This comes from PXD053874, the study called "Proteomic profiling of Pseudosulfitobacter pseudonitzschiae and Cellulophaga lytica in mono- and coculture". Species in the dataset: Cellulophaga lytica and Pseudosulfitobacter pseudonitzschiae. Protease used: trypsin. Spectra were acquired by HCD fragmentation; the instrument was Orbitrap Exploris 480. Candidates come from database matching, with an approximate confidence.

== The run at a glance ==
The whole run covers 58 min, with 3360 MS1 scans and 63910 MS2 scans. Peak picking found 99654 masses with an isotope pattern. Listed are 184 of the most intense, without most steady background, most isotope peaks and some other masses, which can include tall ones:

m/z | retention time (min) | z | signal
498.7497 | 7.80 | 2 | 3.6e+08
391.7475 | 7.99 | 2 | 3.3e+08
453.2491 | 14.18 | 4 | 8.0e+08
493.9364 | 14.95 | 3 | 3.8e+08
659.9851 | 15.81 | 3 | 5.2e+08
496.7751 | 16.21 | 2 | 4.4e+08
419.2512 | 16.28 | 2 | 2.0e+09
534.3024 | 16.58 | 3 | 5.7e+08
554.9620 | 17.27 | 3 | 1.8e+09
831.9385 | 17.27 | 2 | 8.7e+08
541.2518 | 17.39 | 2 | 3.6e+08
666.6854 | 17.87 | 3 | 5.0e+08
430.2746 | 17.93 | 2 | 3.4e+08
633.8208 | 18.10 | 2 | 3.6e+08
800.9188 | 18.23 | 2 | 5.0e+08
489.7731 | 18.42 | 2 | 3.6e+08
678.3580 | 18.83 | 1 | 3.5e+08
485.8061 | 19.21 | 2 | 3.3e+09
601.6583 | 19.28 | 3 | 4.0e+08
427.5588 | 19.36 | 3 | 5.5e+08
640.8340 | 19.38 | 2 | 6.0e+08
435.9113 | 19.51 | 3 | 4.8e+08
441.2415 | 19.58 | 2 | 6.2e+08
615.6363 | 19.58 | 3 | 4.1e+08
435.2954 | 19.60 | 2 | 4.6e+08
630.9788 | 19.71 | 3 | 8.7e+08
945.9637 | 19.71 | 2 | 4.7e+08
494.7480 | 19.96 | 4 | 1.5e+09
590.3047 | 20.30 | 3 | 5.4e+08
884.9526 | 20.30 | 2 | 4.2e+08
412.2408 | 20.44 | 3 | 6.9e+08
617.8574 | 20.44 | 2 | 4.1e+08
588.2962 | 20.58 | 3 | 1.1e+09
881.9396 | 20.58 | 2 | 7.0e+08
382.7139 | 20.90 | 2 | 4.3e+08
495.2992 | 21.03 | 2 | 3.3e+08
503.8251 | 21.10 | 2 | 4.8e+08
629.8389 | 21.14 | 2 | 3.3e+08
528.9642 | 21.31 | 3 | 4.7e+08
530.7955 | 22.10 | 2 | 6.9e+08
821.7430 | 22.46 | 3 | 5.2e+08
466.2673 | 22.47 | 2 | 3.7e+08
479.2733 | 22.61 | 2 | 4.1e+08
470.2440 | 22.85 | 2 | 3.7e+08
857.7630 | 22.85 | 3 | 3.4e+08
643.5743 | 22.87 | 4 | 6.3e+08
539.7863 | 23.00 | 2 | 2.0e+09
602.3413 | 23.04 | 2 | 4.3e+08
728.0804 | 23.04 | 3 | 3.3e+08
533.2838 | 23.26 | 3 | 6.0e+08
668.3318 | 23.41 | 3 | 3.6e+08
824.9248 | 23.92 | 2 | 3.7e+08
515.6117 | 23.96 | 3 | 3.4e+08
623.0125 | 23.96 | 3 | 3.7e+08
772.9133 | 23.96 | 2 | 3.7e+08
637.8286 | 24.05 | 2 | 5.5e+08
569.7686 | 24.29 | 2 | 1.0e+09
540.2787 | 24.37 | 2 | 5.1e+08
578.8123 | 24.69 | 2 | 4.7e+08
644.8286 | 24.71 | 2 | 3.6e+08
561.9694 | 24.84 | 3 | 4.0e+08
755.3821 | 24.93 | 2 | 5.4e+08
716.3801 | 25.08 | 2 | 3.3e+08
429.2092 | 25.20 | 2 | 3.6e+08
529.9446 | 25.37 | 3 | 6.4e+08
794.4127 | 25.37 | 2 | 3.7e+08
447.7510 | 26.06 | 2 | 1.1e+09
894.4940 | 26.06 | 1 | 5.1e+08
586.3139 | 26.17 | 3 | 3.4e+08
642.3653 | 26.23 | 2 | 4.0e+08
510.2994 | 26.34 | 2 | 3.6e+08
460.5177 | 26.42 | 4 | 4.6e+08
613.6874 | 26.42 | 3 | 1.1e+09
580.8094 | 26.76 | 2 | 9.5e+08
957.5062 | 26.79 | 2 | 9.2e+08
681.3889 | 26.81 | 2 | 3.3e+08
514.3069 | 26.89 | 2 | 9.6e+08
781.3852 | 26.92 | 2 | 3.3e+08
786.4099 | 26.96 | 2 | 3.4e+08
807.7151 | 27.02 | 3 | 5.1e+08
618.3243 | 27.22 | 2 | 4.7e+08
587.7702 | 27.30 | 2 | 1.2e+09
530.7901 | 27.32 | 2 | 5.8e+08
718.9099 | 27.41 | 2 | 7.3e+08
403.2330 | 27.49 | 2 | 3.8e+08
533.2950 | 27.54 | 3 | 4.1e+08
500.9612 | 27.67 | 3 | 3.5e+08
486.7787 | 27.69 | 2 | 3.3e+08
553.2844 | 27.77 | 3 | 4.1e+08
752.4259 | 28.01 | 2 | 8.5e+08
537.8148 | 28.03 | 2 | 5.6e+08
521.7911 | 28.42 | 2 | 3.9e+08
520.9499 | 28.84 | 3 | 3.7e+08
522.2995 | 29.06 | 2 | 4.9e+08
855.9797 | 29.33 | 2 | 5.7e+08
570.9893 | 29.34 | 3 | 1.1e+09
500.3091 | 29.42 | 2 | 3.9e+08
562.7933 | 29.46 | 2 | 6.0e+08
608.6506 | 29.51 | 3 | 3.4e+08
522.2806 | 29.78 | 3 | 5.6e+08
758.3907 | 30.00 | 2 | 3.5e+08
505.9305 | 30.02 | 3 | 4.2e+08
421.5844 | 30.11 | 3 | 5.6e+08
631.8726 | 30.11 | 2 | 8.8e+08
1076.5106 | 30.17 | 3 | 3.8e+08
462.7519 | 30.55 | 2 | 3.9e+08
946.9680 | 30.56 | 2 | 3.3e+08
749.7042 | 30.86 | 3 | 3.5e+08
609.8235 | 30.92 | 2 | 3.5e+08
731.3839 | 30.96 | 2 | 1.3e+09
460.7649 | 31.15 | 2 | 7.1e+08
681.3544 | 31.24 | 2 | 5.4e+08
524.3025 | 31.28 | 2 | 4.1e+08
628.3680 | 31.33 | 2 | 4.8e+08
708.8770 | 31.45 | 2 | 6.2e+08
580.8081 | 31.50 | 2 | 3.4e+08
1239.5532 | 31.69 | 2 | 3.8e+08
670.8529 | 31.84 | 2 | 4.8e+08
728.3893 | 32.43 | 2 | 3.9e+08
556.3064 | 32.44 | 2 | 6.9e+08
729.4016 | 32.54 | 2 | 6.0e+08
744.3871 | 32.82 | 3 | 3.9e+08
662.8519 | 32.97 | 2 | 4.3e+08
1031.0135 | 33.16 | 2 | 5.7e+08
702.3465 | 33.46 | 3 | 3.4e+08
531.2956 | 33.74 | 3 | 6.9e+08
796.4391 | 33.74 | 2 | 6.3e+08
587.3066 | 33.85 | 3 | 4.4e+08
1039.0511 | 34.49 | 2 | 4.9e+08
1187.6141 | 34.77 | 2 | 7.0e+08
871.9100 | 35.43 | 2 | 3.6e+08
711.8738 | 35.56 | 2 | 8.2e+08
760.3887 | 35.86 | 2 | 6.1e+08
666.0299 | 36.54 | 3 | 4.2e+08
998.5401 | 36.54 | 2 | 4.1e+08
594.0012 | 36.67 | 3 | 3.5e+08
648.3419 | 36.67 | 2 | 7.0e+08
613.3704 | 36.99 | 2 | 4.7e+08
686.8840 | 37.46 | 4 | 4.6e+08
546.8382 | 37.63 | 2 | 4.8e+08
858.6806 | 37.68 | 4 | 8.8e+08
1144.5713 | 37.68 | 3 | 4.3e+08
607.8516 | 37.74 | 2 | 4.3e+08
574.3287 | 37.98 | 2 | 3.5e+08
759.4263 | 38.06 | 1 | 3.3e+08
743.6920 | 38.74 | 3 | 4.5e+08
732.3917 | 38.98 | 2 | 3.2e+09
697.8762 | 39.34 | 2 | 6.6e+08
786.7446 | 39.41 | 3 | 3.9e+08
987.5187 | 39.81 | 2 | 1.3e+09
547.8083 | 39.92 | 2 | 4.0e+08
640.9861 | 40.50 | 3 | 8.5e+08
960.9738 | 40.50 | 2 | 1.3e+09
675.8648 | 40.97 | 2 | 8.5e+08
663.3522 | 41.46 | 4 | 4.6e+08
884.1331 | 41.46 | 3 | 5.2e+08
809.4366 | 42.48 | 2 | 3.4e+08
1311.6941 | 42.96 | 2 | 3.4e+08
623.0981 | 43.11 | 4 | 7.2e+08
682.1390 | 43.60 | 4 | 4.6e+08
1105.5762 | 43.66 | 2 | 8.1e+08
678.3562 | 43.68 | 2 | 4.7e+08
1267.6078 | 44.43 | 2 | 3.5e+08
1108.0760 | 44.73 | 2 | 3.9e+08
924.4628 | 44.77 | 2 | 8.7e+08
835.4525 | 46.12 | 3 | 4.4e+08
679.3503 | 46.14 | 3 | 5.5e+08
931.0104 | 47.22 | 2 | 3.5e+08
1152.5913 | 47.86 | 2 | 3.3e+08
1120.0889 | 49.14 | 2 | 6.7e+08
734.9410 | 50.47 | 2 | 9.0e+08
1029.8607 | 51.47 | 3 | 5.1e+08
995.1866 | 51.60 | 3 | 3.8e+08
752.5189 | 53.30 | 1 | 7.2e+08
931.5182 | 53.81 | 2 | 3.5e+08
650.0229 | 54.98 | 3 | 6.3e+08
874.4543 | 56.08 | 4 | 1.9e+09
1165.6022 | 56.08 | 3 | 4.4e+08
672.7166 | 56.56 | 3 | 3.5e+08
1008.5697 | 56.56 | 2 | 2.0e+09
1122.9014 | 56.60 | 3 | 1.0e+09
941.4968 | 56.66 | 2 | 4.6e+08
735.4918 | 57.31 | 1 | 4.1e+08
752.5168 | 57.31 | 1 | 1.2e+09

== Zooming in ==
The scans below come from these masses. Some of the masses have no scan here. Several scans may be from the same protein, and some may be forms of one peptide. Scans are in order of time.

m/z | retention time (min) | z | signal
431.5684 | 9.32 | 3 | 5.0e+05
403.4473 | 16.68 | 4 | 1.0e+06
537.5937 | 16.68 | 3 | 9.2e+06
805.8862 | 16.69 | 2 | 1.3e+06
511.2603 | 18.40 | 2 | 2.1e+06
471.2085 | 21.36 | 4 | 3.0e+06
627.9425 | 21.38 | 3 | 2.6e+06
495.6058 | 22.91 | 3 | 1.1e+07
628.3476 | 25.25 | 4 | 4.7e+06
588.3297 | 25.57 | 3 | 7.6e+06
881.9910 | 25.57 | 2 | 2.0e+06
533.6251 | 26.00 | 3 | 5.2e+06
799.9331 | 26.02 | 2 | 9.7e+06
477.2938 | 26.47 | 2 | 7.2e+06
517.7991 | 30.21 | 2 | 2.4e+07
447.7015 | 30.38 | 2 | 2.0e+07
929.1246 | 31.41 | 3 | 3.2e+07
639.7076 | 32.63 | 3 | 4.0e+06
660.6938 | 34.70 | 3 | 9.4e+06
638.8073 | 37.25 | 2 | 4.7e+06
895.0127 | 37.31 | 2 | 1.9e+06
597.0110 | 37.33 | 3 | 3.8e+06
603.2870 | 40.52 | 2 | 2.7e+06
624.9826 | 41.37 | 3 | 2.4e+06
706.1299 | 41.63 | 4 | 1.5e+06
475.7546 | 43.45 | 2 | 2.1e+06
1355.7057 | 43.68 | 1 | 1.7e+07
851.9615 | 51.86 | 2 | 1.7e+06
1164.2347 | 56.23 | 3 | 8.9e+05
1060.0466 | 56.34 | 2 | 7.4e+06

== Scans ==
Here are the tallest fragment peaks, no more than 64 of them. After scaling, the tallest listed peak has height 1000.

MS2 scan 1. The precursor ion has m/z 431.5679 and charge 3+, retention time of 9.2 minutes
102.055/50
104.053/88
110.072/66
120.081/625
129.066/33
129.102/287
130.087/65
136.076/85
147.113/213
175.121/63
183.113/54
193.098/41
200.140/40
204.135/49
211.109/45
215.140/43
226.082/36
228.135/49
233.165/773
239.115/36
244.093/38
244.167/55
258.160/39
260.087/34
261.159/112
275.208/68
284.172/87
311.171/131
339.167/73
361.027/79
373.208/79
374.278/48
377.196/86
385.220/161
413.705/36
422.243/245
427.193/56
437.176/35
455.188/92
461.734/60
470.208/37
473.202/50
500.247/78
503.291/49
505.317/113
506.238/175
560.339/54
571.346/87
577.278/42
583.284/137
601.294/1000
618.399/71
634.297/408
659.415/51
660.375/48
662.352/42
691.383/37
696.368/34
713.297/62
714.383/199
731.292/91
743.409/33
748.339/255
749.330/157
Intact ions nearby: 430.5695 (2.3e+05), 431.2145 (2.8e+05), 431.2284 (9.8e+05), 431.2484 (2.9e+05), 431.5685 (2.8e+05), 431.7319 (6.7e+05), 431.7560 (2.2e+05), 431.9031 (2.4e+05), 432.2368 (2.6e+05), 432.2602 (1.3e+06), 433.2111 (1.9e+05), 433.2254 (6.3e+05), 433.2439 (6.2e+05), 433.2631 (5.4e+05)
First choice: KELPYTKEER
Match probability: 0.60
Not ruled out: n/a
Protein: coproporphyrinogen oxidase (Celly_1554, F0R9P6), if the peptide is right
Fragment annotation: 102.06 = Imm-E, 136.08 = Imm-Y, 175.12 = y1, 461.73 = y7^2, 662.35 = y5, 714.38 = b6-18
Likely interfering peptide: LNGAEMAR, 2+, precursor 431.22. Ions: 228.14 = b2, 377.20 = y3, 506.24 = y4, 577.28 = y5, 634.30 = y6, 748.34 = y7

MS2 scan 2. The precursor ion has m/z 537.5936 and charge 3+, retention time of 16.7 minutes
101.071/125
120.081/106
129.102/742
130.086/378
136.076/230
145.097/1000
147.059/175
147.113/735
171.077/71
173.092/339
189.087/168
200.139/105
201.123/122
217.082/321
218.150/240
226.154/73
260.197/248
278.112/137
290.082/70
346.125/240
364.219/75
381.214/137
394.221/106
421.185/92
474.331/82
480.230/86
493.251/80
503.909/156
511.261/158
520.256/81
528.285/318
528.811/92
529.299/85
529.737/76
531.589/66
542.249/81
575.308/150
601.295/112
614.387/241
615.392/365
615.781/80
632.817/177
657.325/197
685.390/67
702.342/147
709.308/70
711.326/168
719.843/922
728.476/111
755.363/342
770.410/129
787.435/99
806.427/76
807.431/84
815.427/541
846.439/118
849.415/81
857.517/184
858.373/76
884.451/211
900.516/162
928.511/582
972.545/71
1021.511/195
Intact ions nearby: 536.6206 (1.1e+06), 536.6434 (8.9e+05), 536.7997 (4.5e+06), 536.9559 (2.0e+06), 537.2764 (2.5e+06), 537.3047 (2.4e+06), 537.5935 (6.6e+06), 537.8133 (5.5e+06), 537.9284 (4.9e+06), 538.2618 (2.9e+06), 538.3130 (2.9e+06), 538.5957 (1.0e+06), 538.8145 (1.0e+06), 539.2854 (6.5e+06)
First choice: TAC[+71.0371]DKHNLEFYAK
Match probability: 0.90
Not ruled out: n/a
Protein: coproporphyrinogen oxidase (Celly_1554, F0R9P6)
Fragment annotation: 120.08 = Imm-F, 129.10 = y1-18, 130.09 = y1-17, 136.08 = Imm-Y, 145.10 = a2, 147.11 = y1, 173.09 = b2, 200.14 = y2-18, 201.12 = y2-17, 218.15 = y2, 290.08 = internal C[+71.0371]D, 381.21 = y3, 421.19 = b7^2, 480.23 = y11^3, 503.91 = y12^3, 511.26 = y8^2, 528.29 = y4, 531.59 = p-18^3, 542.25 = b9^2, 575.31 = y9^2, 615.78 = b10^2, 632.82 = y10^2, 657.33 = y5, 709.31 = b6-18, 711.33 = y11-17^2, 719.84 = y11^2, 755.36 = y12^2, 770.41 = y6, 884.45 = y7, 1021.51 = y8
Likely interfering peptide: LSERDTLLK, 2+, precursor 537.81. Ions: 260.20 = y2, 474.33 = y4, 601.30 = b5, 702.34 = b6, 815.43 = b7, 928.51 = b8

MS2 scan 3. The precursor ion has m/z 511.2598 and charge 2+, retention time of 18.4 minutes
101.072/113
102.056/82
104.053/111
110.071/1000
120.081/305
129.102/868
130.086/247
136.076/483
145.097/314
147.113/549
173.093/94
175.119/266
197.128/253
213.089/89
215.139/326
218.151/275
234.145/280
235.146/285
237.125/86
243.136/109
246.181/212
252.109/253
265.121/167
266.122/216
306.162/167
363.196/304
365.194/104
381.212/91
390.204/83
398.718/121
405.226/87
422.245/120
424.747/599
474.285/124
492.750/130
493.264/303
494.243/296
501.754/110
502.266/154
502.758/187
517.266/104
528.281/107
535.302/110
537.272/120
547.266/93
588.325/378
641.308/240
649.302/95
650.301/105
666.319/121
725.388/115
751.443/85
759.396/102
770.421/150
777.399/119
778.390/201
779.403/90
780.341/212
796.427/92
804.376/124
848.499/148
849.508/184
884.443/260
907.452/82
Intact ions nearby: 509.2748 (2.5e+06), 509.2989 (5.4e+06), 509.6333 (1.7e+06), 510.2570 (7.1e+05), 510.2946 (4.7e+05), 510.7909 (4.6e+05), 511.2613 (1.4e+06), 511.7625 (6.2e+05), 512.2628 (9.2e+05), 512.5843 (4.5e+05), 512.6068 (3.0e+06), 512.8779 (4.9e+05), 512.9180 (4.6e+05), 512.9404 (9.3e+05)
Relative to scan 2, this peptide measures about 589.25 Da lighter. Recurring here: scan 2's y1, y2, y3, y4, y6 and y7.
First choice: HNLEFYAK
Match probability: 0.99
Not ruled out: n/a
Protein: coproporphyrinogen oxidase (Celly_1554, F0R9P6)
Fragment annotation: 102.06 = Imm-E, 110.07 = Imm-H, 120.08 = Imm-F, 129.10 = y1-18, 130.09 = y1-17, 136.08 = Imm-Y, 147.11 = y1, 218.15 = y2, 252.11 = b2, 365.19 = b3, 381.21 = y3, 390.20 = internal LEF, 494.24 = b4, 528.28 = y4, 641.31 = b5, 770.42 = y6, 804.38 = b6, 884.44 = y7

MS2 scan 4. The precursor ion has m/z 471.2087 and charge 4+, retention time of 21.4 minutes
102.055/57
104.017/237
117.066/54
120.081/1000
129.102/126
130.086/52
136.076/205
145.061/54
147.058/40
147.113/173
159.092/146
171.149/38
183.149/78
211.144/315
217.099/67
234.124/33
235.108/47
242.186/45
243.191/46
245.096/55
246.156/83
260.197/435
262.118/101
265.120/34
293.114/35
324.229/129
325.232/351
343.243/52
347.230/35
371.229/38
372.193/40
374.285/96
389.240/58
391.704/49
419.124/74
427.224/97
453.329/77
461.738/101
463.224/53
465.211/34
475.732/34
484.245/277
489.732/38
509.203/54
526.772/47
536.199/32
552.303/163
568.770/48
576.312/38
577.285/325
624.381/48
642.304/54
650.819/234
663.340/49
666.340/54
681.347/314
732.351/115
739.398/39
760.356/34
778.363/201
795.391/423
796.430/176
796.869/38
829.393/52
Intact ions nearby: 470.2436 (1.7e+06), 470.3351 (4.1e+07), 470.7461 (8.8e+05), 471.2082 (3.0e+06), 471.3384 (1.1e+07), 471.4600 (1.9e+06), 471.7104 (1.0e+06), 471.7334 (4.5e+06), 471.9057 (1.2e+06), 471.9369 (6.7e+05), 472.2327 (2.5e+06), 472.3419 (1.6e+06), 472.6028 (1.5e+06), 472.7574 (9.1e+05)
First choice: C[+71.0371]DEYFWNAHRNEAR
Match probability: 0.90
Not ruled out: n/a
Protein: coproporphyrinogen oxidase (Celly_1554, F0R9P6)
Fragment annotation: 102.06 = Imm-E, 120.08 = Imm-F, 136.08 = Imm-Y, 147.06 = a1, 159.09 = Imm-W, 246.16 = y2, 391.70 = y6^2, 419.12 = b3, 427.22 = y7^2, 475.73 = y8-17^2, 484.25 = y8^2, 568.77 = y9-17^2, 577.29 = y9^2, 642.30 = y10-17^2, 650.82 = y10^2, 732.35 = y11^2, 796.87 = y12^2
Likely interfering peptide: FNEYELK, 2+, precursor 471.73. Ions: 147.11 = y1, 260.20 = y2, 262.12 = b2, 389.24 = y3, 552.30 = y4, 681.35 = y5, 795.39 = y6

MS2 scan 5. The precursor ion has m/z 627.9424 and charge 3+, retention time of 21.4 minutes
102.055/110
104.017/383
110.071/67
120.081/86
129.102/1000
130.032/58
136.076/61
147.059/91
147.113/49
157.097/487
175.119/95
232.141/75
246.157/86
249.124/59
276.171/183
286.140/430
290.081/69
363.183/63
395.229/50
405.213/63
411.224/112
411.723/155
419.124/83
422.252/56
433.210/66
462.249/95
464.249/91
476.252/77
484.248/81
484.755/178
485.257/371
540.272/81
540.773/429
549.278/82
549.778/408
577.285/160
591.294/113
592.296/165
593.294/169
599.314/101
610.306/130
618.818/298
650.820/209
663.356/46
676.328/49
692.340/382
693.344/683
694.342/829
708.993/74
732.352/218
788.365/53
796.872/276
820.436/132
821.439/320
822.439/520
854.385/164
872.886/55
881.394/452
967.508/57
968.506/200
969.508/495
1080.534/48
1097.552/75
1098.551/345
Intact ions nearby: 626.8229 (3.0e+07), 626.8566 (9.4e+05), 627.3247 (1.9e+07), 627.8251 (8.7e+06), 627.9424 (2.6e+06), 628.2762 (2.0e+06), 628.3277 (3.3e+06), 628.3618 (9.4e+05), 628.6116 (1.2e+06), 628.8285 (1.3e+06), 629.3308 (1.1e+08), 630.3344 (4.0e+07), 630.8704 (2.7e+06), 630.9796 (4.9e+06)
Same neutral mass as scan 4, at another charge and at about the same time. Shared peaks include that scan's b3, y2, y8^2, y9^2, y10^2, y11^2 and y12^2.
First choice: C[+71.0371]DEYFWNAHRNEAR
Match probability: 0.90
Not ruled out: n/a
Protein: coproporphyrinogen oxidase (Celly_1554, F0R9P6)
Fragment annotation: 102.06 = Imm-E, 110.07 = Imm-H, 120.08 = Imm-F, 136.08 = Imm-Y, 147.06 = a1, 175.12 = y1, 246.16 = y2, 290.08 = b2, 419.12 = b3, 484.25 = y8^2, 577.29 = y9^2, 650.82 = y10^2, 732.35 = y11^2, 788.37 = y12-17^2, 796.87 = y12^2, 854.39 = y13^2
Likely interfering peptide: GVEFKTEVMGR, 2+, precursor 626.82. Ions: 157.10 = b2, 232.14 = y2, 286.14 = b3, 363.18 = y3, 433.21 = b4, 462.25 = y4, 591.29 = y5, 692.34 = y6, 820.44 = y7, 967.51 = y8

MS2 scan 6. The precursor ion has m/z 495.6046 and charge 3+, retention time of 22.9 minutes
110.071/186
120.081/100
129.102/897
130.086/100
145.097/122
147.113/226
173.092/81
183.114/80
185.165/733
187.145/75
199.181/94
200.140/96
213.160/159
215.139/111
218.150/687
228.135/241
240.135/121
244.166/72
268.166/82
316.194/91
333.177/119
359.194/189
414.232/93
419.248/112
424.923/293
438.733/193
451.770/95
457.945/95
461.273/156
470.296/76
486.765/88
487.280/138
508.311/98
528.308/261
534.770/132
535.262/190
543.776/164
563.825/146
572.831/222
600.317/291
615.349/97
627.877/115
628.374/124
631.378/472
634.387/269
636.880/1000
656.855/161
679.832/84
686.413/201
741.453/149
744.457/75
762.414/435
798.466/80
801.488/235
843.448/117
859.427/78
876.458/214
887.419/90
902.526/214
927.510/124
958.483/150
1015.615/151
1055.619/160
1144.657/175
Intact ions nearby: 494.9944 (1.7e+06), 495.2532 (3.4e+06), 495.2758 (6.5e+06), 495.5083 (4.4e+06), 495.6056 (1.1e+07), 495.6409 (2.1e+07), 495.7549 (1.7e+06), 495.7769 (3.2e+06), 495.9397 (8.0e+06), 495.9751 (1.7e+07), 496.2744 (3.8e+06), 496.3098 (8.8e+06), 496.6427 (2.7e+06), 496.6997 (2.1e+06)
First choice: not identified
Part of the spectrum fits: LVKELTGLGLKDAK, 3+, precursor 495.64. Ions: 147.11 = y1, 213.16 = b2, 218.15 = y2, 333.18 = y3, 461.27 = y4, 470.30 = b4, 631.38 = y6, 741.45 = b7, 744.46 = y7, 801.49 = y8, 902.53 = y9, 1015.62 = y10, 1144.66 = y11

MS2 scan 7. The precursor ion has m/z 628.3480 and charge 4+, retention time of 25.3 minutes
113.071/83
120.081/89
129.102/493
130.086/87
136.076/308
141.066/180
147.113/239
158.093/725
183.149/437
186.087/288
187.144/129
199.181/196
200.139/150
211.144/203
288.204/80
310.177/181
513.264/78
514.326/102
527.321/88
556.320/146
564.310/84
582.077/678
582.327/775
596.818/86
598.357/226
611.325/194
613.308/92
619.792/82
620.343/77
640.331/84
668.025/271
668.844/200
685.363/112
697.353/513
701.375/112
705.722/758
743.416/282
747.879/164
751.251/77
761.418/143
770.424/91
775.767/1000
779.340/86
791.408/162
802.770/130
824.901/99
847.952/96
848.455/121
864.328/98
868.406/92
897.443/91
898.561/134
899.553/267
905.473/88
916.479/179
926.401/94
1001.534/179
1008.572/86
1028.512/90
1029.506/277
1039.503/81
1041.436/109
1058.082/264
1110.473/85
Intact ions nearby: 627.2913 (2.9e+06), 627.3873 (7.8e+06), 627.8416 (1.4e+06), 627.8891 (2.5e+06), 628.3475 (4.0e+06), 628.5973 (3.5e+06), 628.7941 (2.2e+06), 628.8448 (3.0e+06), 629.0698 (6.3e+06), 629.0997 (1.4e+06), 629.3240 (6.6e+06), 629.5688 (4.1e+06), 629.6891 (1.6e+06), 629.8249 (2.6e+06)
First choice: no peptide assigned
Part of the spectrum fits: KGEVIAYSGNTGGSSGPHLHFEIR, 4+, precursor 629.07. Ions: 288.20 = y2, 527.32 = b5, 564.31 = y4, 598.36 = b6, 701.38 = y5, 761.42 = b7, 848.46 = b8, 905.47 = b9

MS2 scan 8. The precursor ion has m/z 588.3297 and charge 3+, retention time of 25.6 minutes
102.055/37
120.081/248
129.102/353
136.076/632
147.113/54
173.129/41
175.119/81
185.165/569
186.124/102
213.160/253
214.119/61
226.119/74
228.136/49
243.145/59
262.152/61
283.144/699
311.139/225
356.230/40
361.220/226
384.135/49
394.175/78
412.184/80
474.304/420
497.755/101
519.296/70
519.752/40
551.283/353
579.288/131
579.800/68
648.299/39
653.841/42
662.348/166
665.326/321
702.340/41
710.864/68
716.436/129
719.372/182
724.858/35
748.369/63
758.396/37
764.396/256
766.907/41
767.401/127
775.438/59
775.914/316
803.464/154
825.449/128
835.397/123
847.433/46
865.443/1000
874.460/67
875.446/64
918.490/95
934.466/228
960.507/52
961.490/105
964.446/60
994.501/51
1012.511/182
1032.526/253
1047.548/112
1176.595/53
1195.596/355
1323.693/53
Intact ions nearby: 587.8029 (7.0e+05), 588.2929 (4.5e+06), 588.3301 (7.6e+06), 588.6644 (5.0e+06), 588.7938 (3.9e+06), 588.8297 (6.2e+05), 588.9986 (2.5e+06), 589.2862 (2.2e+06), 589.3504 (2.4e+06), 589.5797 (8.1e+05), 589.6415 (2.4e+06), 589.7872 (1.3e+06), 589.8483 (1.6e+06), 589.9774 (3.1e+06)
First choice: IVLNKYNDSEIIVSR
Match probability: 0.99
Not ruled out: n/a
Protein: Two component transcriptional regulator, LytTR family (Celly_2519, F0RI55)
Fragment annotation: 102.06 = Imm-E, 136.08 = Imm-Y, 175.12 = y1, 185.17 = a2, 213.16 = b2, 228.14 = internal LN, 243.15 = internal NK, 262.15 = y2, 356.23 = internal LNK, 361.22 = y3, 474.30 = y4, 519.30 = internal LNKY, 579.80 = b10-18^2, 653.84 = y11-17^2, 662.35 = y11^2, 710.86 = y12-17^2, 716.44 = y6, 719.37 = y12^2, 766.91 = y13-18^2, 767.40 = y13-17^2, 775.91 = y13^2, 803.46 = y7, 825.45 = y14^2, 918.49 = y8, 1032.53 = y9, 1047.55 = b9, 1176.60 = b10, 1195.60 = y10, 1323.69 = y11

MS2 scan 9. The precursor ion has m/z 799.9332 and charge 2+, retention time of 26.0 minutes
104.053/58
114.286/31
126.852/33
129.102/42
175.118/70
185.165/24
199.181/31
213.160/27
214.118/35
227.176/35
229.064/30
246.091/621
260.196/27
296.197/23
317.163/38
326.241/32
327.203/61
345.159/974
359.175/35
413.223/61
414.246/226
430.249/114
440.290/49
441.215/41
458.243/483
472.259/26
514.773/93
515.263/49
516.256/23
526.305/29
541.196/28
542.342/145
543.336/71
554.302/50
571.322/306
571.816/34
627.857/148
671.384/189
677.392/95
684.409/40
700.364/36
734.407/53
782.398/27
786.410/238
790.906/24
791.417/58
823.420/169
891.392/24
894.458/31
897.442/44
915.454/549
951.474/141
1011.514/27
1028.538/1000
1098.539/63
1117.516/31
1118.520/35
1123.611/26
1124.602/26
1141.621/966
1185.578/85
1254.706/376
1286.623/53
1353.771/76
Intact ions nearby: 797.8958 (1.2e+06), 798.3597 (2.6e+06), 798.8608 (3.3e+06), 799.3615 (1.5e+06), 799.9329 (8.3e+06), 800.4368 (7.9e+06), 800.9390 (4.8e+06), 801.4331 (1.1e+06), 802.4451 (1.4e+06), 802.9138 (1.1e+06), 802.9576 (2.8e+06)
First choice: MNVIIIEDEKPAAR
Match probability: 0.99
Not ruled out: n/a
Protein: Two component transcriptional regulator, LytTR family (Celly_2519, F0RI55)
Fragment annotation: 104.05 = Imm-M, 175.12 = y1, 185.17 = internal VI-28, 199.18 = internal II-28, 213.16 = internal VI, 214.12 = internal NV, 227.18 = internal II, 229.06 = b2-17, 246.09 = b2, 317.16 = a3, 326.24 = internal VII, 327.20 = internal NVI, 345.16 = b3, 414.25 = y4, 430.25 = a4, 440.29 = internal NVII, 441.22 = b4-17, 458.24 = b4, 514.77 = y9^2, 542.34 = y5, 543.34 = a5, 554.30 = b5-17, 571.32 = b5, 627.86 = y11^2, 671.38 = y6, 677.39 = y12^2, 684.41 = b6, 734.41 = y13^2, 786.41 = y7, 791.42 = p-17^2, 897.44 = y8-18, 915.45 = y8, 1011.51 = y9-17, 1028.54 = y9, 1123.61 = y10-18, 1124.60 = y10-17, 1141.62 = y10, 1254.71 = y11, 1353.77 = y12
Likely interfering peptide: LSLTSFGAPQTHGQR, 2+, precursor 800.42. Ions: 823.42 = y7, 894.46 = y8, 951.47 = y9, 1098.54 = y10, 1185.58 = y11, 1286.62 = y12

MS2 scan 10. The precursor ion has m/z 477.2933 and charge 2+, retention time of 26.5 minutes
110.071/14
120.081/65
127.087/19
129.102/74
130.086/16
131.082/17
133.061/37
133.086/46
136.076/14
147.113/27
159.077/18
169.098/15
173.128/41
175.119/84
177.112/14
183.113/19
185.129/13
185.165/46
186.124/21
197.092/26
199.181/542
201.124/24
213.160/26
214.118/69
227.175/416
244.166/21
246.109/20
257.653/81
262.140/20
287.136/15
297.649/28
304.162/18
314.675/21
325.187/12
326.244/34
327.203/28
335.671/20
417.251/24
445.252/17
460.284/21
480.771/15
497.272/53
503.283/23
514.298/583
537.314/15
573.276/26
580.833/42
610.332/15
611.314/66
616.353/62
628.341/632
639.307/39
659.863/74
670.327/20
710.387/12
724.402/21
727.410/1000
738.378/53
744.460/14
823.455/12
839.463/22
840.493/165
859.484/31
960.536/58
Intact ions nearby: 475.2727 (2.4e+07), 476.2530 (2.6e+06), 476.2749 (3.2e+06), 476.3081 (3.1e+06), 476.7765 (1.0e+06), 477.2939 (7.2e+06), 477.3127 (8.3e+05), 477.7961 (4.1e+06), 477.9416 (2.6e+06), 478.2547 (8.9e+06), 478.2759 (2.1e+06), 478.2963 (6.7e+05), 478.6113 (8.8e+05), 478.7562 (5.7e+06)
First choice: LLVNPIER
Match probability: 0.99
Not ruled out: n/a
Protein: Two component transcriptional regulator, LytTR family (Celly_2519, F0RI55)
Fragment annotation: 175.12 = y1, 185.17 = internal LV-28, 186.12 = internal VN-28, 199.18 = a2, 213.16 = internal LV, 214.12 = internal VN, 227.18 = b2, 257.65 = y4^2, 287.14 = y2-17, 304.16 = y2, 314.68 = y5^2, 325.19 = internal NPI, 326.24 = b3, 327.20 = internal LVN, 497.27 = y4-17, 514.30 = y4, 610.33 = y5-18, 611.31 = y5-17, 628.34 = y5, 710.39 = y6-17, 727.41 = y6, 840.49 = y7

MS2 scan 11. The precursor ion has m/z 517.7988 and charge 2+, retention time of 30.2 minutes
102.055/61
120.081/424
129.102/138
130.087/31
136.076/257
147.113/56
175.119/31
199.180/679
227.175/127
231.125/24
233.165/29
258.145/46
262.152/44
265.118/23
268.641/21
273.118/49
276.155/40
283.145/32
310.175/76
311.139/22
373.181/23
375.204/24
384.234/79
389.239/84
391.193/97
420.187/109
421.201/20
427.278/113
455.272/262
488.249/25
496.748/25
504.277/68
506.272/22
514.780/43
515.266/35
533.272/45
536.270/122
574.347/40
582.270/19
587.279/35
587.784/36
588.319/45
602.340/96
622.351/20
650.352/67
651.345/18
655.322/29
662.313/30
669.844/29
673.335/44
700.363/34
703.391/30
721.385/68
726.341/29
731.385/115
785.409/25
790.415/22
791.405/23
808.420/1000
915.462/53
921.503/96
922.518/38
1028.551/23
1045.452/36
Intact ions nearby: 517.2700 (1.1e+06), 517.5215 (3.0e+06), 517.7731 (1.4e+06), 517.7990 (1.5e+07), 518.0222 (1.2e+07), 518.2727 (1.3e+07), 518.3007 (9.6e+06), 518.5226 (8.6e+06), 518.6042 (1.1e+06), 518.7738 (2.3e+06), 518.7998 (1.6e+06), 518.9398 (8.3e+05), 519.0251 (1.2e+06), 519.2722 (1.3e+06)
First choice: LISANFLEK
Match probability: 0.99
Not ruled out: n/a
Protein: Biotin/lipoyl attachment domain-containing protein (Celly_2419, F0RHH0)
Fragment annotation: 102.06 = Imm-E, 120.08 = Imm-F, 129.10 = y1-18, 130.09 = y1-17, 147.11 = y1, 199.18 = a2, 227.18 = b2, 258.15 = y2-18, 273.12 = internal SAN, 276.16 = y2, 375.20 = internal NFL, 389.24 = y3, 420.19 = internal SANF, 650.35 = y5, 721.39 = y6, 790.42 = y7-18, 808.42 = y7, 921.50 = y8
Likely interfering peptide: RLNAFEYFLNKHPEYK, 4+, precursor 518.02. Ions: 310.18 = y2, 384.23 = b3, 455.27 = b4, 536.27 = y4, 602.34 = b5, 731.39 = b6, 915.46 = y7, 1028.55 = y8

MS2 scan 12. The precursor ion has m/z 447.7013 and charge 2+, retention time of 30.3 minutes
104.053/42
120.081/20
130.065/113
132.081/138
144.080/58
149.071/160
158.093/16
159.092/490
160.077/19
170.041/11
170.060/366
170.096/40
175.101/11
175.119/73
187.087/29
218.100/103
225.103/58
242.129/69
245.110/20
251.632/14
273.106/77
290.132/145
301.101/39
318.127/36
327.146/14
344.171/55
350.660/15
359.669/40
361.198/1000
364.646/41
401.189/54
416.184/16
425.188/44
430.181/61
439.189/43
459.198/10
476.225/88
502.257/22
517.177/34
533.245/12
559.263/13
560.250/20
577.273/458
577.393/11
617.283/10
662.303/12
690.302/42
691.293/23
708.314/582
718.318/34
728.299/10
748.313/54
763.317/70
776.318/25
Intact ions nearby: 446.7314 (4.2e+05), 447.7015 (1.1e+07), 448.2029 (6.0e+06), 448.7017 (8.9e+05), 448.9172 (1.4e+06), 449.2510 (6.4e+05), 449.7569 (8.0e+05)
First choice: unassigned

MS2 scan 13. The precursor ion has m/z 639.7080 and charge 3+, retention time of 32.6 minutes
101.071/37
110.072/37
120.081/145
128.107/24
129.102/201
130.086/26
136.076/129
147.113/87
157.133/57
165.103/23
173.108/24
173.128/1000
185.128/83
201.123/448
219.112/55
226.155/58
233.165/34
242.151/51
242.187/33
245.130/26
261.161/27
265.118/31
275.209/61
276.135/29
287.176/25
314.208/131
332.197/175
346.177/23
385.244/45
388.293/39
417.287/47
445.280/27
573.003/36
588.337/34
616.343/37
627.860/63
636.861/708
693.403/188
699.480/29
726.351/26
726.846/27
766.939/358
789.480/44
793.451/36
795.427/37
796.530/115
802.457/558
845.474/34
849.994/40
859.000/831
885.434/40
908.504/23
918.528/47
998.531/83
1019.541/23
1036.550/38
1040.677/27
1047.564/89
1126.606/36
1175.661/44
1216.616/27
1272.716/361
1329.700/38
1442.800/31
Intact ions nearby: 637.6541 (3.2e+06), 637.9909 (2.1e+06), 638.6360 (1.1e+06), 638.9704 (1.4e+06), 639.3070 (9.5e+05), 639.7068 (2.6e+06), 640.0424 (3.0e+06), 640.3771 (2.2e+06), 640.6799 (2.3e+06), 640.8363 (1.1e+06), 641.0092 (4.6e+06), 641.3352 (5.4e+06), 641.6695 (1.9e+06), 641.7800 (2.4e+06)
First choice: SILAFLPKEESNSILKK
Match probability: 0.99
Not ruled out: n/a
Protein: Transcriptional regulator, IclR family (Celly_0407, F0RIB6)
Fragment annotation: 120.08 = Imm-F, 129.10 = y1-18, 130.09 = y1-17, 147.11 = y1, 157.13 = internal LA-28, 173.13 = a2, 185.13 = internal LA, 201.12 = b2, 219.11 = internal AF, 226.16 = internal PK, 233.17 = internal FL-28, 242.19 = internal LK, 261.16 = internal FL, 275.21 = y2, 314.21 = b3, 332.20 = internal LAF, 385.24 = b4, 388.29 = y3, 445.28 = internal ILAF, 573.00 = y15^3, 588.34 = y10^2, 627.86 = y11-18^2, 636.86 = y11^2, 693.40 = y12^2, 766.94 = y13^2, 789.48 = y7, 793.45 = y14-18^2, 802.46 = y14^2, 849.99 = y15-18^2, 859.00 = y15^2, 918.53 = y8, 1047.56 = y9, 1175.66 = y10, 1272.72 = y11, 1329.70 = b12

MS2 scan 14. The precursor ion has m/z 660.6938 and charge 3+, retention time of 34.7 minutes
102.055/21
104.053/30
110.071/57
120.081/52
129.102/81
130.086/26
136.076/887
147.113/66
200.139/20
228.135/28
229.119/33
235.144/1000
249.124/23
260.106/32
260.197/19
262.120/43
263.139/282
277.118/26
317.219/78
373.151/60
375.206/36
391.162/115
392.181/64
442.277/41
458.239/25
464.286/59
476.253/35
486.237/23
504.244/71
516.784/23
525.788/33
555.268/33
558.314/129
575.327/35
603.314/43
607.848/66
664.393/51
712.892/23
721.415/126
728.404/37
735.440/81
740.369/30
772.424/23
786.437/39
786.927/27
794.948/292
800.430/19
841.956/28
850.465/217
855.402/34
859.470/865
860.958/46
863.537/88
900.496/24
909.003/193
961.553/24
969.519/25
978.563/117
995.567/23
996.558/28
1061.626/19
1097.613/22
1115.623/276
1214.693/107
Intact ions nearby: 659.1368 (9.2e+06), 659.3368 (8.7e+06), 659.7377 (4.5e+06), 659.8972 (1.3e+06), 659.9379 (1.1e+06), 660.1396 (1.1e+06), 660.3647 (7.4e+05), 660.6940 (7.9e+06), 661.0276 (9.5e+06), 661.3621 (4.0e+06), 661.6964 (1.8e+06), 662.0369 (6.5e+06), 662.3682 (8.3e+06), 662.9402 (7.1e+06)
First choice: YVEFNLVHDKGTLFGLK
Match probability: 0.99
Not ruled out: n/a
Protein: coproporphyrinogen oxidase (Celly_1554, F0R9P6)
Fragment annotation: 102.06 = Imm-E, 110.07 = Imm-H, 120.08 = Imm-F, 129.10 = y1-18, 130.09 = y1-17, 136.08 = Imm-Y, 147.11 = y1, 200.14 = internal NL-28, 228.14 = internal NL, 229.12 = internal VE, 235.14 = a2, 249.12 = internal EF-28, 260.20 = y2, 262.12 = internal FN, 263.14 = b2, 277.12 = internal EF, 317.22 = y3, 373.15 = internal EFN-18, 375.21 = internal FNL, 391.16 = internal EFN, 392.18 = b3, 464.29 = y4, 504.24 = internal EFNL, 558.31 = y10^2, 607.85 = y11^2, 664.39 = y12^2, 721.42 = y13^2, 735.44 = y7, 786.44 = y14-17^2, 794.95 = y14^2, 850.47 = y15-18^2, 859.47 = y15^2, 863.54 = y8, 900.50 = y16-17^2, 909.00 = y16^2, 978.56 = y9, 1097.61 = y10-18, 1115.62 = y10, 1214.69 = y11

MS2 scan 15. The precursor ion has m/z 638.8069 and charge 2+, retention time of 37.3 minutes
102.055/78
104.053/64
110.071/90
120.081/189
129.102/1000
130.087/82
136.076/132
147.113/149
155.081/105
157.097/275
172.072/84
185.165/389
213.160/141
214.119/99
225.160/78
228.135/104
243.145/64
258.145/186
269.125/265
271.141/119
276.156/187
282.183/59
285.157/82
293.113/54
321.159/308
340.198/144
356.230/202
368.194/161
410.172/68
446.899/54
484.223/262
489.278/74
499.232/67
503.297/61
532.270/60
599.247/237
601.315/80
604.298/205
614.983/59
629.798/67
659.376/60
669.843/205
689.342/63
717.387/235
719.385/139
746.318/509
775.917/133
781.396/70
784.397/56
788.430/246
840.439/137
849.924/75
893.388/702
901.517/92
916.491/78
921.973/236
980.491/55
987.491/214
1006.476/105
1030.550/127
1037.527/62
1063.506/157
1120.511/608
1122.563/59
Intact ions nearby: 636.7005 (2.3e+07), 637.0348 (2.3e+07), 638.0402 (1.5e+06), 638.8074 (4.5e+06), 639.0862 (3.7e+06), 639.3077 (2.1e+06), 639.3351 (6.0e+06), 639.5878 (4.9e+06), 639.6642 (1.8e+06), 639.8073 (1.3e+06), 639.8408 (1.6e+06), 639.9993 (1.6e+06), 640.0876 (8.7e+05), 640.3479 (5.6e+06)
First choice: GVGGLFFDYC[+71.0371]K
Match probability: 0.90
Not ruled out: n/a
Protein: coproporphyrinogen oxidase (Celly_1554, F0R9P6)
Fragment annotation: 120.08 = Imm-F, 129.10 = a2, 130.09 = y1-17, 136.08 = Imm-Y, 147.11 = y1, 157.10 = b2, 214.12 = b3, 228.14 = internal GGL, 243.15 = a4, 271.14 = b4, 321.16 = y2, 410.17 = internal FFD, 484.22 = y3, 599.25 = y4, 629.80 = p-18^2, 746.32 = y5, 893.39 = y6, 1006.48 = y7, 1120.51 = y9
Likely interfering peptide: QESEKNAVEIALDNLSR, 3+, precursor 639.33. Ions: 489.28 = y4, 717.39 = y6, 788.43 = y7, 901.52 = y8, 1030.55 = y9

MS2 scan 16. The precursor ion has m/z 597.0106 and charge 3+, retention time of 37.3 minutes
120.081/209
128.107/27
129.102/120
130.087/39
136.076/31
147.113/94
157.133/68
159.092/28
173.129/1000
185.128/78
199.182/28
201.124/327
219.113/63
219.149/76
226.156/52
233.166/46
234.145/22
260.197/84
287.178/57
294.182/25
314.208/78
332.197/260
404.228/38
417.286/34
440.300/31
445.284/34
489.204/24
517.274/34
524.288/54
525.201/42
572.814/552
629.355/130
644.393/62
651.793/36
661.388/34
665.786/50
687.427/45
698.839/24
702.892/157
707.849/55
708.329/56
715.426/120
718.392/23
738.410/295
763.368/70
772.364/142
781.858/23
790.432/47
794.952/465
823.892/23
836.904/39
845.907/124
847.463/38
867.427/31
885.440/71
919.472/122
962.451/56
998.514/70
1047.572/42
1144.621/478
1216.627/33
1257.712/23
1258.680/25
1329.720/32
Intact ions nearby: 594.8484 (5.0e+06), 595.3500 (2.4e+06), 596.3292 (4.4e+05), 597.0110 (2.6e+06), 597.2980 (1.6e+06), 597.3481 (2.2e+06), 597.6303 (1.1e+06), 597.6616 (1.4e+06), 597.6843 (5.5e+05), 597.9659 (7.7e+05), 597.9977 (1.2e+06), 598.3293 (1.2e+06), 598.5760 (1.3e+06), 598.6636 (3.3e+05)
Against scan 13, this peptide measures about 128.09 Da lighter. Recurring here: that scan's b2, b3 and y1. Shifted by that mass: that scan's y3 to 260.20 (y2 here), y7 to 661.39 (y6 here), y8 to 790.43 (y7 here), y9 to 919.47 (y8 here), y10 to 1047.57 (y9 here).
First choice: SILAFLPKEESNSILK
Match probability: 0.99
Not ruled out: n/a
Protein: Transcriptional regulator, IclR family (Celly_0407, F0RIB6)
Fragment annotation: 120.08 = Imm-F, 129.10 = y1-18, 130.09 = y1-17, 147.11 = y1, 157.13 = internal LA-28, 173.13 = a2, 185.13 = internal LA, 201.12 = b2, 219.11 = internal AF, 226.16 = internal PK, 260.20 = y2, 314.21 = b3, 332.20 = internal LAF, 445.28 = internal ILAF, 524.29 = y9^2, 572.81 = y10^2, 629.36 = y11^2, 661.39 = y6, 702.89 = y12^2, 738.41 = y13^2, 790.43 = y7, 794.95 = y14^2, 919.47 = y8, 1047.57 = y9, 1144.62 = y10, 1257.71 = y11
Likely interfering peptide: RGIIFGALDENSIAWK, 3+, precursor 597.33. Ions: 404.23 = y3, 440.30 = b4, 644.39 = b6, 715.43 = b7, 718.39 = y6

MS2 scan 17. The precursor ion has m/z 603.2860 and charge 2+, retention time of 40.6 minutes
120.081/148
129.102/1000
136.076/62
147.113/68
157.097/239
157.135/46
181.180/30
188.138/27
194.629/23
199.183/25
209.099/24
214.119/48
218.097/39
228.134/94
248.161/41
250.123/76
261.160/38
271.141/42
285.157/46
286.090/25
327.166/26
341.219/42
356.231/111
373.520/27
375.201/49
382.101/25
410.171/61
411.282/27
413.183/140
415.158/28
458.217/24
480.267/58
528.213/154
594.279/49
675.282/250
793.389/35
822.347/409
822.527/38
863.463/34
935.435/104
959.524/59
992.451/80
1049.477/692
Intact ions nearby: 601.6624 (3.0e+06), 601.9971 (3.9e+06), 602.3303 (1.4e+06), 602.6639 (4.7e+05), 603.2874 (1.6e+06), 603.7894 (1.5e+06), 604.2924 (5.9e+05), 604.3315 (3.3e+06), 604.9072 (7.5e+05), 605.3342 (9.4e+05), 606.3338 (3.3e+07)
Compared with scan 15, this peptide measures about 71.04 Da lighter. Shared peaks include that scan's b2, b3, b4 and y1. Shifted by that mass: scan 15's y2 to 250.12, y3 to 413.18, y4 to 528.21, y5 to 675.28, y6 to 822.35.
First choice: GVGGLFFDYCK
Match probability: 0.90
Not ruled out: n/a
Protein: coproporphyrinogen oxidase (Celly_1554, F0R9P6)
Fragment annotation: 120.08 = Imm-F, 129.10 = a2, 136.08 = Imm-Y, 147.11 = y1, 157.10 = b2, 214.12 = b3, 228.13 = internal GGL, 250.12 = y2, 261.16 = internal LF, 271.14 = b4, 375.20 = internal GGLF, 410.17 = internal FFD, 413.18 = y3, 528.21 = y4, 594.28 = p-18^2, 675.28 = y5, 793.39 = b8, 822.35 = y6, 935.44 = y7, 992.45 = y8, 1049.48 = y9

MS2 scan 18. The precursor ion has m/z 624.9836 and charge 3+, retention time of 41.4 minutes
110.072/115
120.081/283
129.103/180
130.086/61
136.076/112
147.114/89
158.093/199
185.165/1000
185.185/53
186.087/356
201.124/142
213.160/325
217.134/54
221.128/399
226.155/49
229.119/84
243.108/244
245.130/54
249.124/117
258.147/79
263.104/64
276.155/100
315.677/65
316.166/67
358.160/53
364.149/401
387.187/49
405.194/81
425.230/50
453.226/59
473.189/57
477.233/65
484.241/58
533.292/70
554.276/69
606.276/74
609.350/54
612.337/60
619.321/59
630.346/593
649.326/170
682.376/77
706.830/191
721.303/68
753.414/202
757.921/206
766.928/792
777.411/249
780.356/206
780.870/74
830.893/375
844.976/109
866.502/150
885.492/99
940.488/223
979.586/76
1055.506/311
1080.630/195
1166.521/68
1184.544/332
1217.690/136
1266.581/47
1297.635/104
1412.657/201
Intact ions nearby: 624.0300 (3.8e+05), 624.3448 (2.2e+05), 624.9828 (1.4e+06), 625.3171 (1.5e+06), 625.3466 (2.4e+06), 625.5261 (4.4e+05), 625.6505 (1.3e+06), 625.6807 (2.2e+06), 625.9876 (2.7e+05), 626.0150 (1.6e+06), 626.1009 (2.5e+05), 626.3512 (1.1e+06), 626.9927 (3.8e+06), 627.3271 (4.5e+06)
First choice: LVTFDLEDYFPKEEK
Match probability: 0.99
Not ruled out: n/a
Protein: DUF2480 family protein (Celly_1519, F0R9L1)
Fragment annotation: 120.08 = Imm-F, 129.10 = y1-18, 130.09 = y1-17, 136.08 = Imm-Y, 147.11 = y1, 185.17 = a2, 201.12 = internal VT, 213.16 = b2, 217.13 = internal FP-28, 221.13 = internal TF-28, 226.16 = internal PK, 229.12 = internal DL, 245.13 = internal FP, 249.12 = internal TF, 258.15 = y2-18, 263.10 = internal FD, 276.16 = y2, 315.68 = y5^2, 358.16 = internal DLE, 364.15 = internal TFD, 387.19 = y3-18, 405.19 = y3, 473.19 = internal DLED, 477.23 = internal TFDL, 484.24 = internal PKEE, 533.29 = y4, 612.34 = y5-18, 630.35 = y5, 649.33 = y10^2, 706.83 = y11^2, 777.41 = y6, 780.36 = y12^2, 830.89 = y13^2, 940.49 = y7, 1055.51 = y8, 1166.52 = y9-18, 1184.54 = y9, 1297.64 = y10, 1412.66 = y11

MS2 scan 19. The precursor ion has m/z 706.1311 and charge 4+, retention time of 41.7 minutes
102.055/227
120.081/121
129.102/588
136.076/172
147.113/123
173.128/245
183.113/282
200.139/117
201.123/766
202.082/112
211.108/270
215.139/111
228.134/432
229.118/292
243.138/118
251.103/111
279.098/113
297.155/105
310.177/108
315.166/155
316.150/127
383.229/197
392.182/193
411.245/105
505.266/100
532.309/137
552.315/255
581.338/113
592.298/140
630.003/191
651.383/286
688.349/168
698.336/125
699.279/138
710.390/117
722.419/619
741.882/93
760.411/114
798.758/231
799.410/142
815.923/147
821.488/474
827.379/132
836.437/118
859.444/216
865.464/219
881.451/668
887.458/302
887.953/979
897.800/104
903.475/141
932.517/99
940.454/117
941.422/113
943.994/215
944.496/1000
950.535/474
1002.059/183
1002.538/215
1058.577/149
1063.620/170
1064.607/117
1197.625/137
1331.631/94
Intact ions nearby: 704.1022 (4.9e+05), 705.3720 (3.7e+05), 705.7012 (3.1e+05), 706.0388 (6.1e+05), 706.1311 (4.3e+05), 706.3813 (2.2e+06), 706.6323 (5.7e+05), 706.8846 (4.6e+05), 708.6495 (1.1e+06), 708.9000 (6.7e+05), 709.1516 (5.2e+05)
First choice: LNSIDYLLKPIDDEELEVAVNKYK
Match probability: 0.99
Not ruled out: n/a
Protein: Two component transcriptional regulator, LytTR family (Celly_2519, F0RI55)
Fragment annotation: 102.06 = Imm-E, 129.10 = y1-18, 136.08 = Imm-Y, 147.11 = y1, 173.13 = internal SI-28, 183.11 = internal SI-18, 200.14 = a2, 201.12 = internal SI, 202.08 = internal NS, 211.11 = b2-17, 228.13 = b2, 229.12 = internal ID, 251.10 = internal DY-28, 279.10 = internal DY, 297.16 = b3-18, 310.18 = y2, 315.17 = b3, 316.15 = internal SID, 392.18 = internal IDY, 411.25 = y7^2, 505.27 = internal IDYL, 532.31 = y9^2, 552.32 = y4, 651.38 = y5, 699.28 = internal PIDDEE, 722.42 = y6, 760.41 = y19^3, 798.76 = y20^3, 821.49 = y7, 836.44 = y21^3, 865.46 = y22^3, 881.45 = y15^2, 903.48 = y23^3, 932.52 = b8, 950.54 = y8, 1058.58 = y18^2, 1063.62 = y9, 1197.63 = y20^2

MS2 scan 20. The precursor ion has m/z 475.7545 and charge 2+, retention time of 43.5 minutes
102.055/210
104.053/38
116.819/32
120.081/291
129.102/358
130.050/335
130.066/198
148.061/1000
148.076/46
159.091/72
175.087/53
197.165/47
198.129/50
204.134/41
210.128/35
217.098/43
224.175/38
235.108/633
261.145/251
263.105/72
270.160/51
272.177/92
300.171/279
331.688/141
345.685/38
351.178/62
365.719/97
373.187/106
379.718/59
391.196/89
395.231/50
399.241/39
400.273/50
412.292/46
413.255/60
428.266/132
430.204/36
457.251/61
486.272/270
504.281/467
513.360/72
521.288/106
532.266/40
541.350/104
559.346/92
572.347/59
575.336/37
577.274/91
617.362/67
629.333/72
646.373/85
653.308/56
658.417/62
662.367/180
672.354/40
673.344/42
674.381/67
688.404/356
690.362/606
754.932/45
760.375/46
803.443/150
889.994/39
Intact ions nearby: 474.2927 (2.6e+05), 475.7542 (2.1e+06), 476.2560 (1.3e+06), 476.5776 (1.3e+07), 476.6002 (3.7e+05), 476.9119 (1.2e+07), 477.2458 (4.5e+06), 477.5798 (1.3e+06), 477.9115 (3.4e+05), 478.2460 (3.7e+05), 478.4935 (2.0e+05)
First choice: DFKLWLE
Match probability: 0.99
Not ruled out: n/a
Protein: Two component transcriptional regulator, LytTR family (Celly_2519, F0RI55)
Fragment annotation: 102.06 = Imm-E, 120.08 = Imm-F, 130.05 = y1-18, 148.06 = y1, 159.09 = Imm-W, 235.11 = a2, 261.15 = y2, 263.11 = b2, 272.18 = internal LW-28, 300.17 = internal LW, 345.69 = b5^2, 373.19 = b3-18, 391.20 = b3, 413.26 = internal LWL, 428.27 = internal KLW, 486.27 = b4-18, 504.28 = b4, 541.35 = internal KLWL, 575.34 = internal FKLW, 662.37 = a5, 672.35 = b5-18, 688.40 = y5, 690.36 = b5, 803.44 = b6
Likely interfering peptide: HGVGLGFMSFFTK, 3+, precursor 476.58. Ions: 351.18 = b4, 395.23 = y3, 521.29 = b6, 629.33 = y5, 760.38 = y6

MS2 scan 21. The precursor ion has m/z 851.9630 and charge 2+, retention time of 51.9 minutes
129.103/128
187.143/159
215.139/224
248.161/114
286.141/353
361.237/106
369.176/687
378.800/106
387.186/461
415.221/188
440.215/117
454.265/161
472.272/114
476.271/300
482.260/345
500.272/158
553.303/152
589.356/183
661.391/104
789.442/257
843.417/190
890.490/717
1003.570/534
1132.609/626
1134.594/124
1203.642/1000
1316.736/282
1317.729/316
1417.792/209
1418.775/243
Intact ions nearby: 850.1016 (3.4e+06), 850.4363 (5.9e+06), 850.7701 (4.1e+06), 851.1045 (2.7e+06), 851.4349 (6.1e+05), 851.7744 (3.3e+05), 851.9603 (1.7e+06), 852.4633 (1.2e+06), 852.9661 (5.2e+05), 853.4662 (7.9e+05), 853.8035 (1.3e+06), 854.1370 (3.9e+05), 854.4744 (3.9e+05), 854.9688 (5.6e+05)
First choice: DGLTLAEITEALDLTK
Match probability: 0.99
Not ruled out: n/a
Protein: Transcriptional regulator, IclR family (Celly_0407, F0RIB6)
Fragment annotation: 129.10 = y1-18, 187.14 = internal LT-28, 215.14 = internal LT, 248.16 = y2, 286.14 = b3, 369.18 = b4-18, 387.19 = b4, 415.22 = internal TLAE, 476.27 = y4, 482.26 = b5-18, 500.27 = b5, 553.30 = b6-18, 589.36 = y5, 789.44 = y7, 890.49 = y8, 1003.57 = y9, 1132.61 = y10, 1203.64 = y11, 1316.74 = y12, 1317.73 = y12 isotope, 1417.79 = y13

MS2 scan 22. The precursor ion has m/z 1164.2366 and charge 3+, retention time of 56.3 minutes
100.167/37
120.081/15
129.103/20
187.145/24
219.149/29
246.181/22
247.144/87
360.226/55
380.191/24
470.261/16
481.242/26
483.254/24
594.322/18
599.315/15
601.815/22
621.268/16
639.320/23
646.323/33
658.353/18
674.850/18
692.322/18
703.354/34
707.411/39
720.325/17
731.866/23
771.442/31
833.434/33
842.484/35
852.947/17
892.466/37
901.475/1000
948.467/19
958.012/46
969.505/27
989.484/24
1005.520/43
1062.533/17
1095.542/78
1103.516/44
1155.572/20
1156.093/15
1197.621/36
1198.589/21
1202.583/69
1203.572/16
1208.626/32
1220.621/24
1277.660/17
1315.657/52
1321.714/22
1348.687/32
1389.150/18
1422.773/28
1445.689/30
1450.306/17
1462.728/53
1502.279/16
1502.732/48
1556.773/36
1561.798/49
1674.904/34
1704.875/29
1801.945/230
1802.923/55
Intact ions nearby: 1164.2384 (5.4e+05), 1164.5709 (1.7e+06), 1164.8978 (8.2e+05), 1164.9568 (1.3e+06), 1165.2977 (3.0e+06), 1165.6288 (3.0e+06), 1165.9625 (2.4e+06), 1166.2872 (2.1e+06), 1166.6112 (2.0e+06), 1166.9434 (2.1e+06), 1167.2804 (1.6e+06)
First choice: unidentified

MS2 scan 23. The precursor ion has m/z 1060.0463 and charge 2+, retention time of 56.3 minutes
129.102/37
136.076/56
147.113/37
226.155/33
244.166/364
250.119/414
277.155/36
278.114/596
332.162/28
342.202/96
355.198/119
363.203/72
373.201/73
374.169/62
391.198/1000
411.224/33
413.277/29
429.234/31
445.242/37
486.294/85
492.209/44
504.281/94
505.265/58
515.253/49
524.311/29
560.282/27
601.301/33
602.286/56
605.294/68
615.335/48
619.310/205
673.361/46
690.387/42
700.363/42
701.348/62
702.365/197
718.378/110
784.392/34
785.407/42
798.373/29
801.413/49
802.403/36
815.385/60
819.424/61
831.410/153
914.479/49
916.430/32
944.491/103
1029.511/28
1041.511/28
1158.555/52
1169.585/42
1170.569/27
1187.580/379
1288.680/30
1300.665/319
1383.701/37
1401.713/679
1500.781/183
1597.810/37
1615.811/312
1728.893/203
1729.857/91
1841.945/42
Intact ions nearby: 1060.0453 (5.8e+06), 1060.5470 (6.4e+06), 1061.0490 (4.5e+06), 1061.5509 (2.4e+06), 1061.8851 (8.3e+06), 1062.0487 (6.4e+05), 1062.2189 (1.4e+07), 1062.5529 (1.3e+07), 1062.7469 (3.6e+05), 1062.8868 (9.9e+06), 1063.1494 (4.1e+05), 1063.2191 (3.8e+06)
First choice: NYLLDVTLENLESELEPK
Match probability: 0.99
Not ruled out: n/a
Protein: Two component transcriptional regulator, LytTR family (Celly_2519, F0RI55)
Fragment annotation: 129.10 = y1-18, 136.08 = Imm-Y, 147.11 = y1, 226.16 = y2-18, 244.17 = y2, 250.12 = a2, 277.16 = internal YL, 278.11 = b2, 342.20 = internal LLD, 355.20 = y3-18, 363.20 = a3, 374.17 = b3-17, 391.20 = b3, 429.23 = internal LDVT, 486.29 = y4, 504.28 = b4, 505.27 = internal YLLD, 601.30 = b5-18, 602.29 = b5-17, 615.34 = y5, 619.31 = b5, 690.39 = a6, 700.36 = b6-18, 702.37 = y6, 718.38 = b6, 801.41 = b7-18, 802.40 = b7-17, 819.42 = b7, 831.41 = y7, 944.49 = y8, 1041.51 = y9-17, 1187.58 = y10, 1288.68 = b11, 1300.67 = y11, 1383.70 = y12-18, 1401.71 = y12, 1500.78 = y13, 1597.81 = y14-18, 1615.81 = y14, 1728.89 = y15, 1729.86 = b15-17

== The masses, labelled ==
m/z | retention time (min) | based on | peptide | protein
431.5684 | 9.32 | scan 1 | KELPYTKEER (uncertain) | coproporphyrinogen oxidase (F0R9P6), if the peptide is right
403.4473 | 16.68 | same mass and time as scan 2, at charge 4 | TAC[+71.0371]DKHNLEFYAK | coproporphyrinogen oxidase (F0R9P6)
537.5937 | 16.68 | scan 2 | TAC[+71.0371]DKHNLEFYAK | coproporphyrinogen oxidase (F0R9P6)
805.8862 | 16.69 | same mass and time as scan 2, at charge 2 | TAC[+71.0371]DKHNLEFYAK | coproporphyrinogen oxidase (F0R9P6)
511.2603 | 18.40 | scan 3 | HNLEFYAK | coproporphyrinogen oxidase (F0R9P6)
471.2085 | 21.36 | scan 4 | C[+71.0371]DEYFWNAHRNEAR | coproporphyrinogen oxidase (F0R9P6)
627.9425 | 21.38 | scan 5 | C[+71.0371]DEYFWNAHRNEAR | coproporphyrinogen oxidase (F0R9P6)
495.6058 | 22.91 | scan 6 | not assigned | -
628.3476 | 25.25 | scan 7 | not assigned | -
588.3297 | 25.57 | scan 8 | IVLNKYNDSEIIVSR | Two component transcriptional regulator, LytTR family (F0RI55)
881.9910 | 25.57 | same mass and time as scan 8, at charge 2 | IVLNKYNDSEIIVSR | Two component transcriptional regulator, LytTR family (F0RI55)
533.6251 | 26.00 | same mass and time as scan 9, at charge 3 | MNVIIIEDEKPAAR | Two component transcriptional regulator, LytTR family (F0RI55)
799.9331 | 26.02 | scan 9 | MNVIIIEDEKPAAR | Two component transcriptional regulator, LytTR family (F0RI55)
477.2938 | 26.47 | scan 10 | LLVNPIER | Two component transcriptional regulator, LytTR family (F0RI55)
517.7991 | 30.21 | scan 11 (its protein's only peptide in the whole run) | LISANFLEK | Biotin/lipoyl attachment domain-containing protein (F0RHH0) (rests on one peptide)
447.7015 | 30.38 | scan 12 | not assigned | -
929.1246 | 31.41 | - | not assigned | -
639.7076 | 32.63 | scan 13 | SILAFLPKEESNSILKK | Transcriptional regulator, IclR family (F0RIB6)
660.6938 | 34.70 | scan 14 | YVEFNLVHDKGTLFGLK | coproporphyrinogen oxidase (F0R9P6)
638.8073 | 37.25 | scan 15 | GVGGLFFDYC[+71.0371]K | coproporphyrinogen oxidase (F0R9P6)
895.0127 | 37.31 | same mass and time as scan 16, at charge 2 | SILAFLPKEESNSILK | Transcriptional regulator, IclR family (F0RIB6)
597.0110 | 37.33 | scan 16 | SILAFLPKEESNSILK | Transcriptional regulator, IclR family (F0RIB6)
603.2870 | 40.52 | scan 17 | GVGGLFFDYCK | coproporphyrinogen oxidase (F0R9P6)
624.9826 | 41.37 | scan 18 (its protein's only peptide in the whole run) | LVTFDLEDYFPKEEK | DUF2480 family protein (F0R9L1) (rests on one peptide)
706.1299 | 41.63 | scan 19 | LNSIDYLLKPIDDEELEVAVNKYK | Two component transcriptional regulator, LytTR family (F0RI55)
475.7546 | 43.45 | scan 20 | DFKLWLE | Two component transcriptional regulator, LytTR family (F0RI55)
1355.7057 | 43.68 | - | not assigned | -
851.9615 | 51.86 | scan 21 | DGLTLAEITEALDLTK | Transcriptional regulator, IclR family (F0RIB6)
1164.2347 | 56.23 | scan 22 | not assigned | -
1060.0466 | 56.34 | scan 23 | NYLLDVTLENLESELEPK | Two component transcriptional regulator, LytTR family (F0RI55)

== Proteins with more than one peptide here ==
- Scans 2, 3, 4, 5, 14, 15 and 17: 5 peptides of coproporphyrinogen oxidase (Celly_1554, F0R9P6). These scans cover residues 147-159, 164-188 and 240-256 of its 300 residues. Scan 1 may belong here too.
- Scans 8, 9, 10, 19, 20 and 23: 6 peptides of Two component transcriptional regulator, LytTR family (Celly_2519, F0RI55). These scans cover residues 1-14, 90-113, 132-139, 180-197, 226-240 and 245-251 of its 251 residues.
- Scans 13, 16 and 21: 3 peptides of Transcriptional regulator, IclR family (Celly_0407, F0RIB6). These scans cover residues 32-47 and 152-168 of its 263 residues.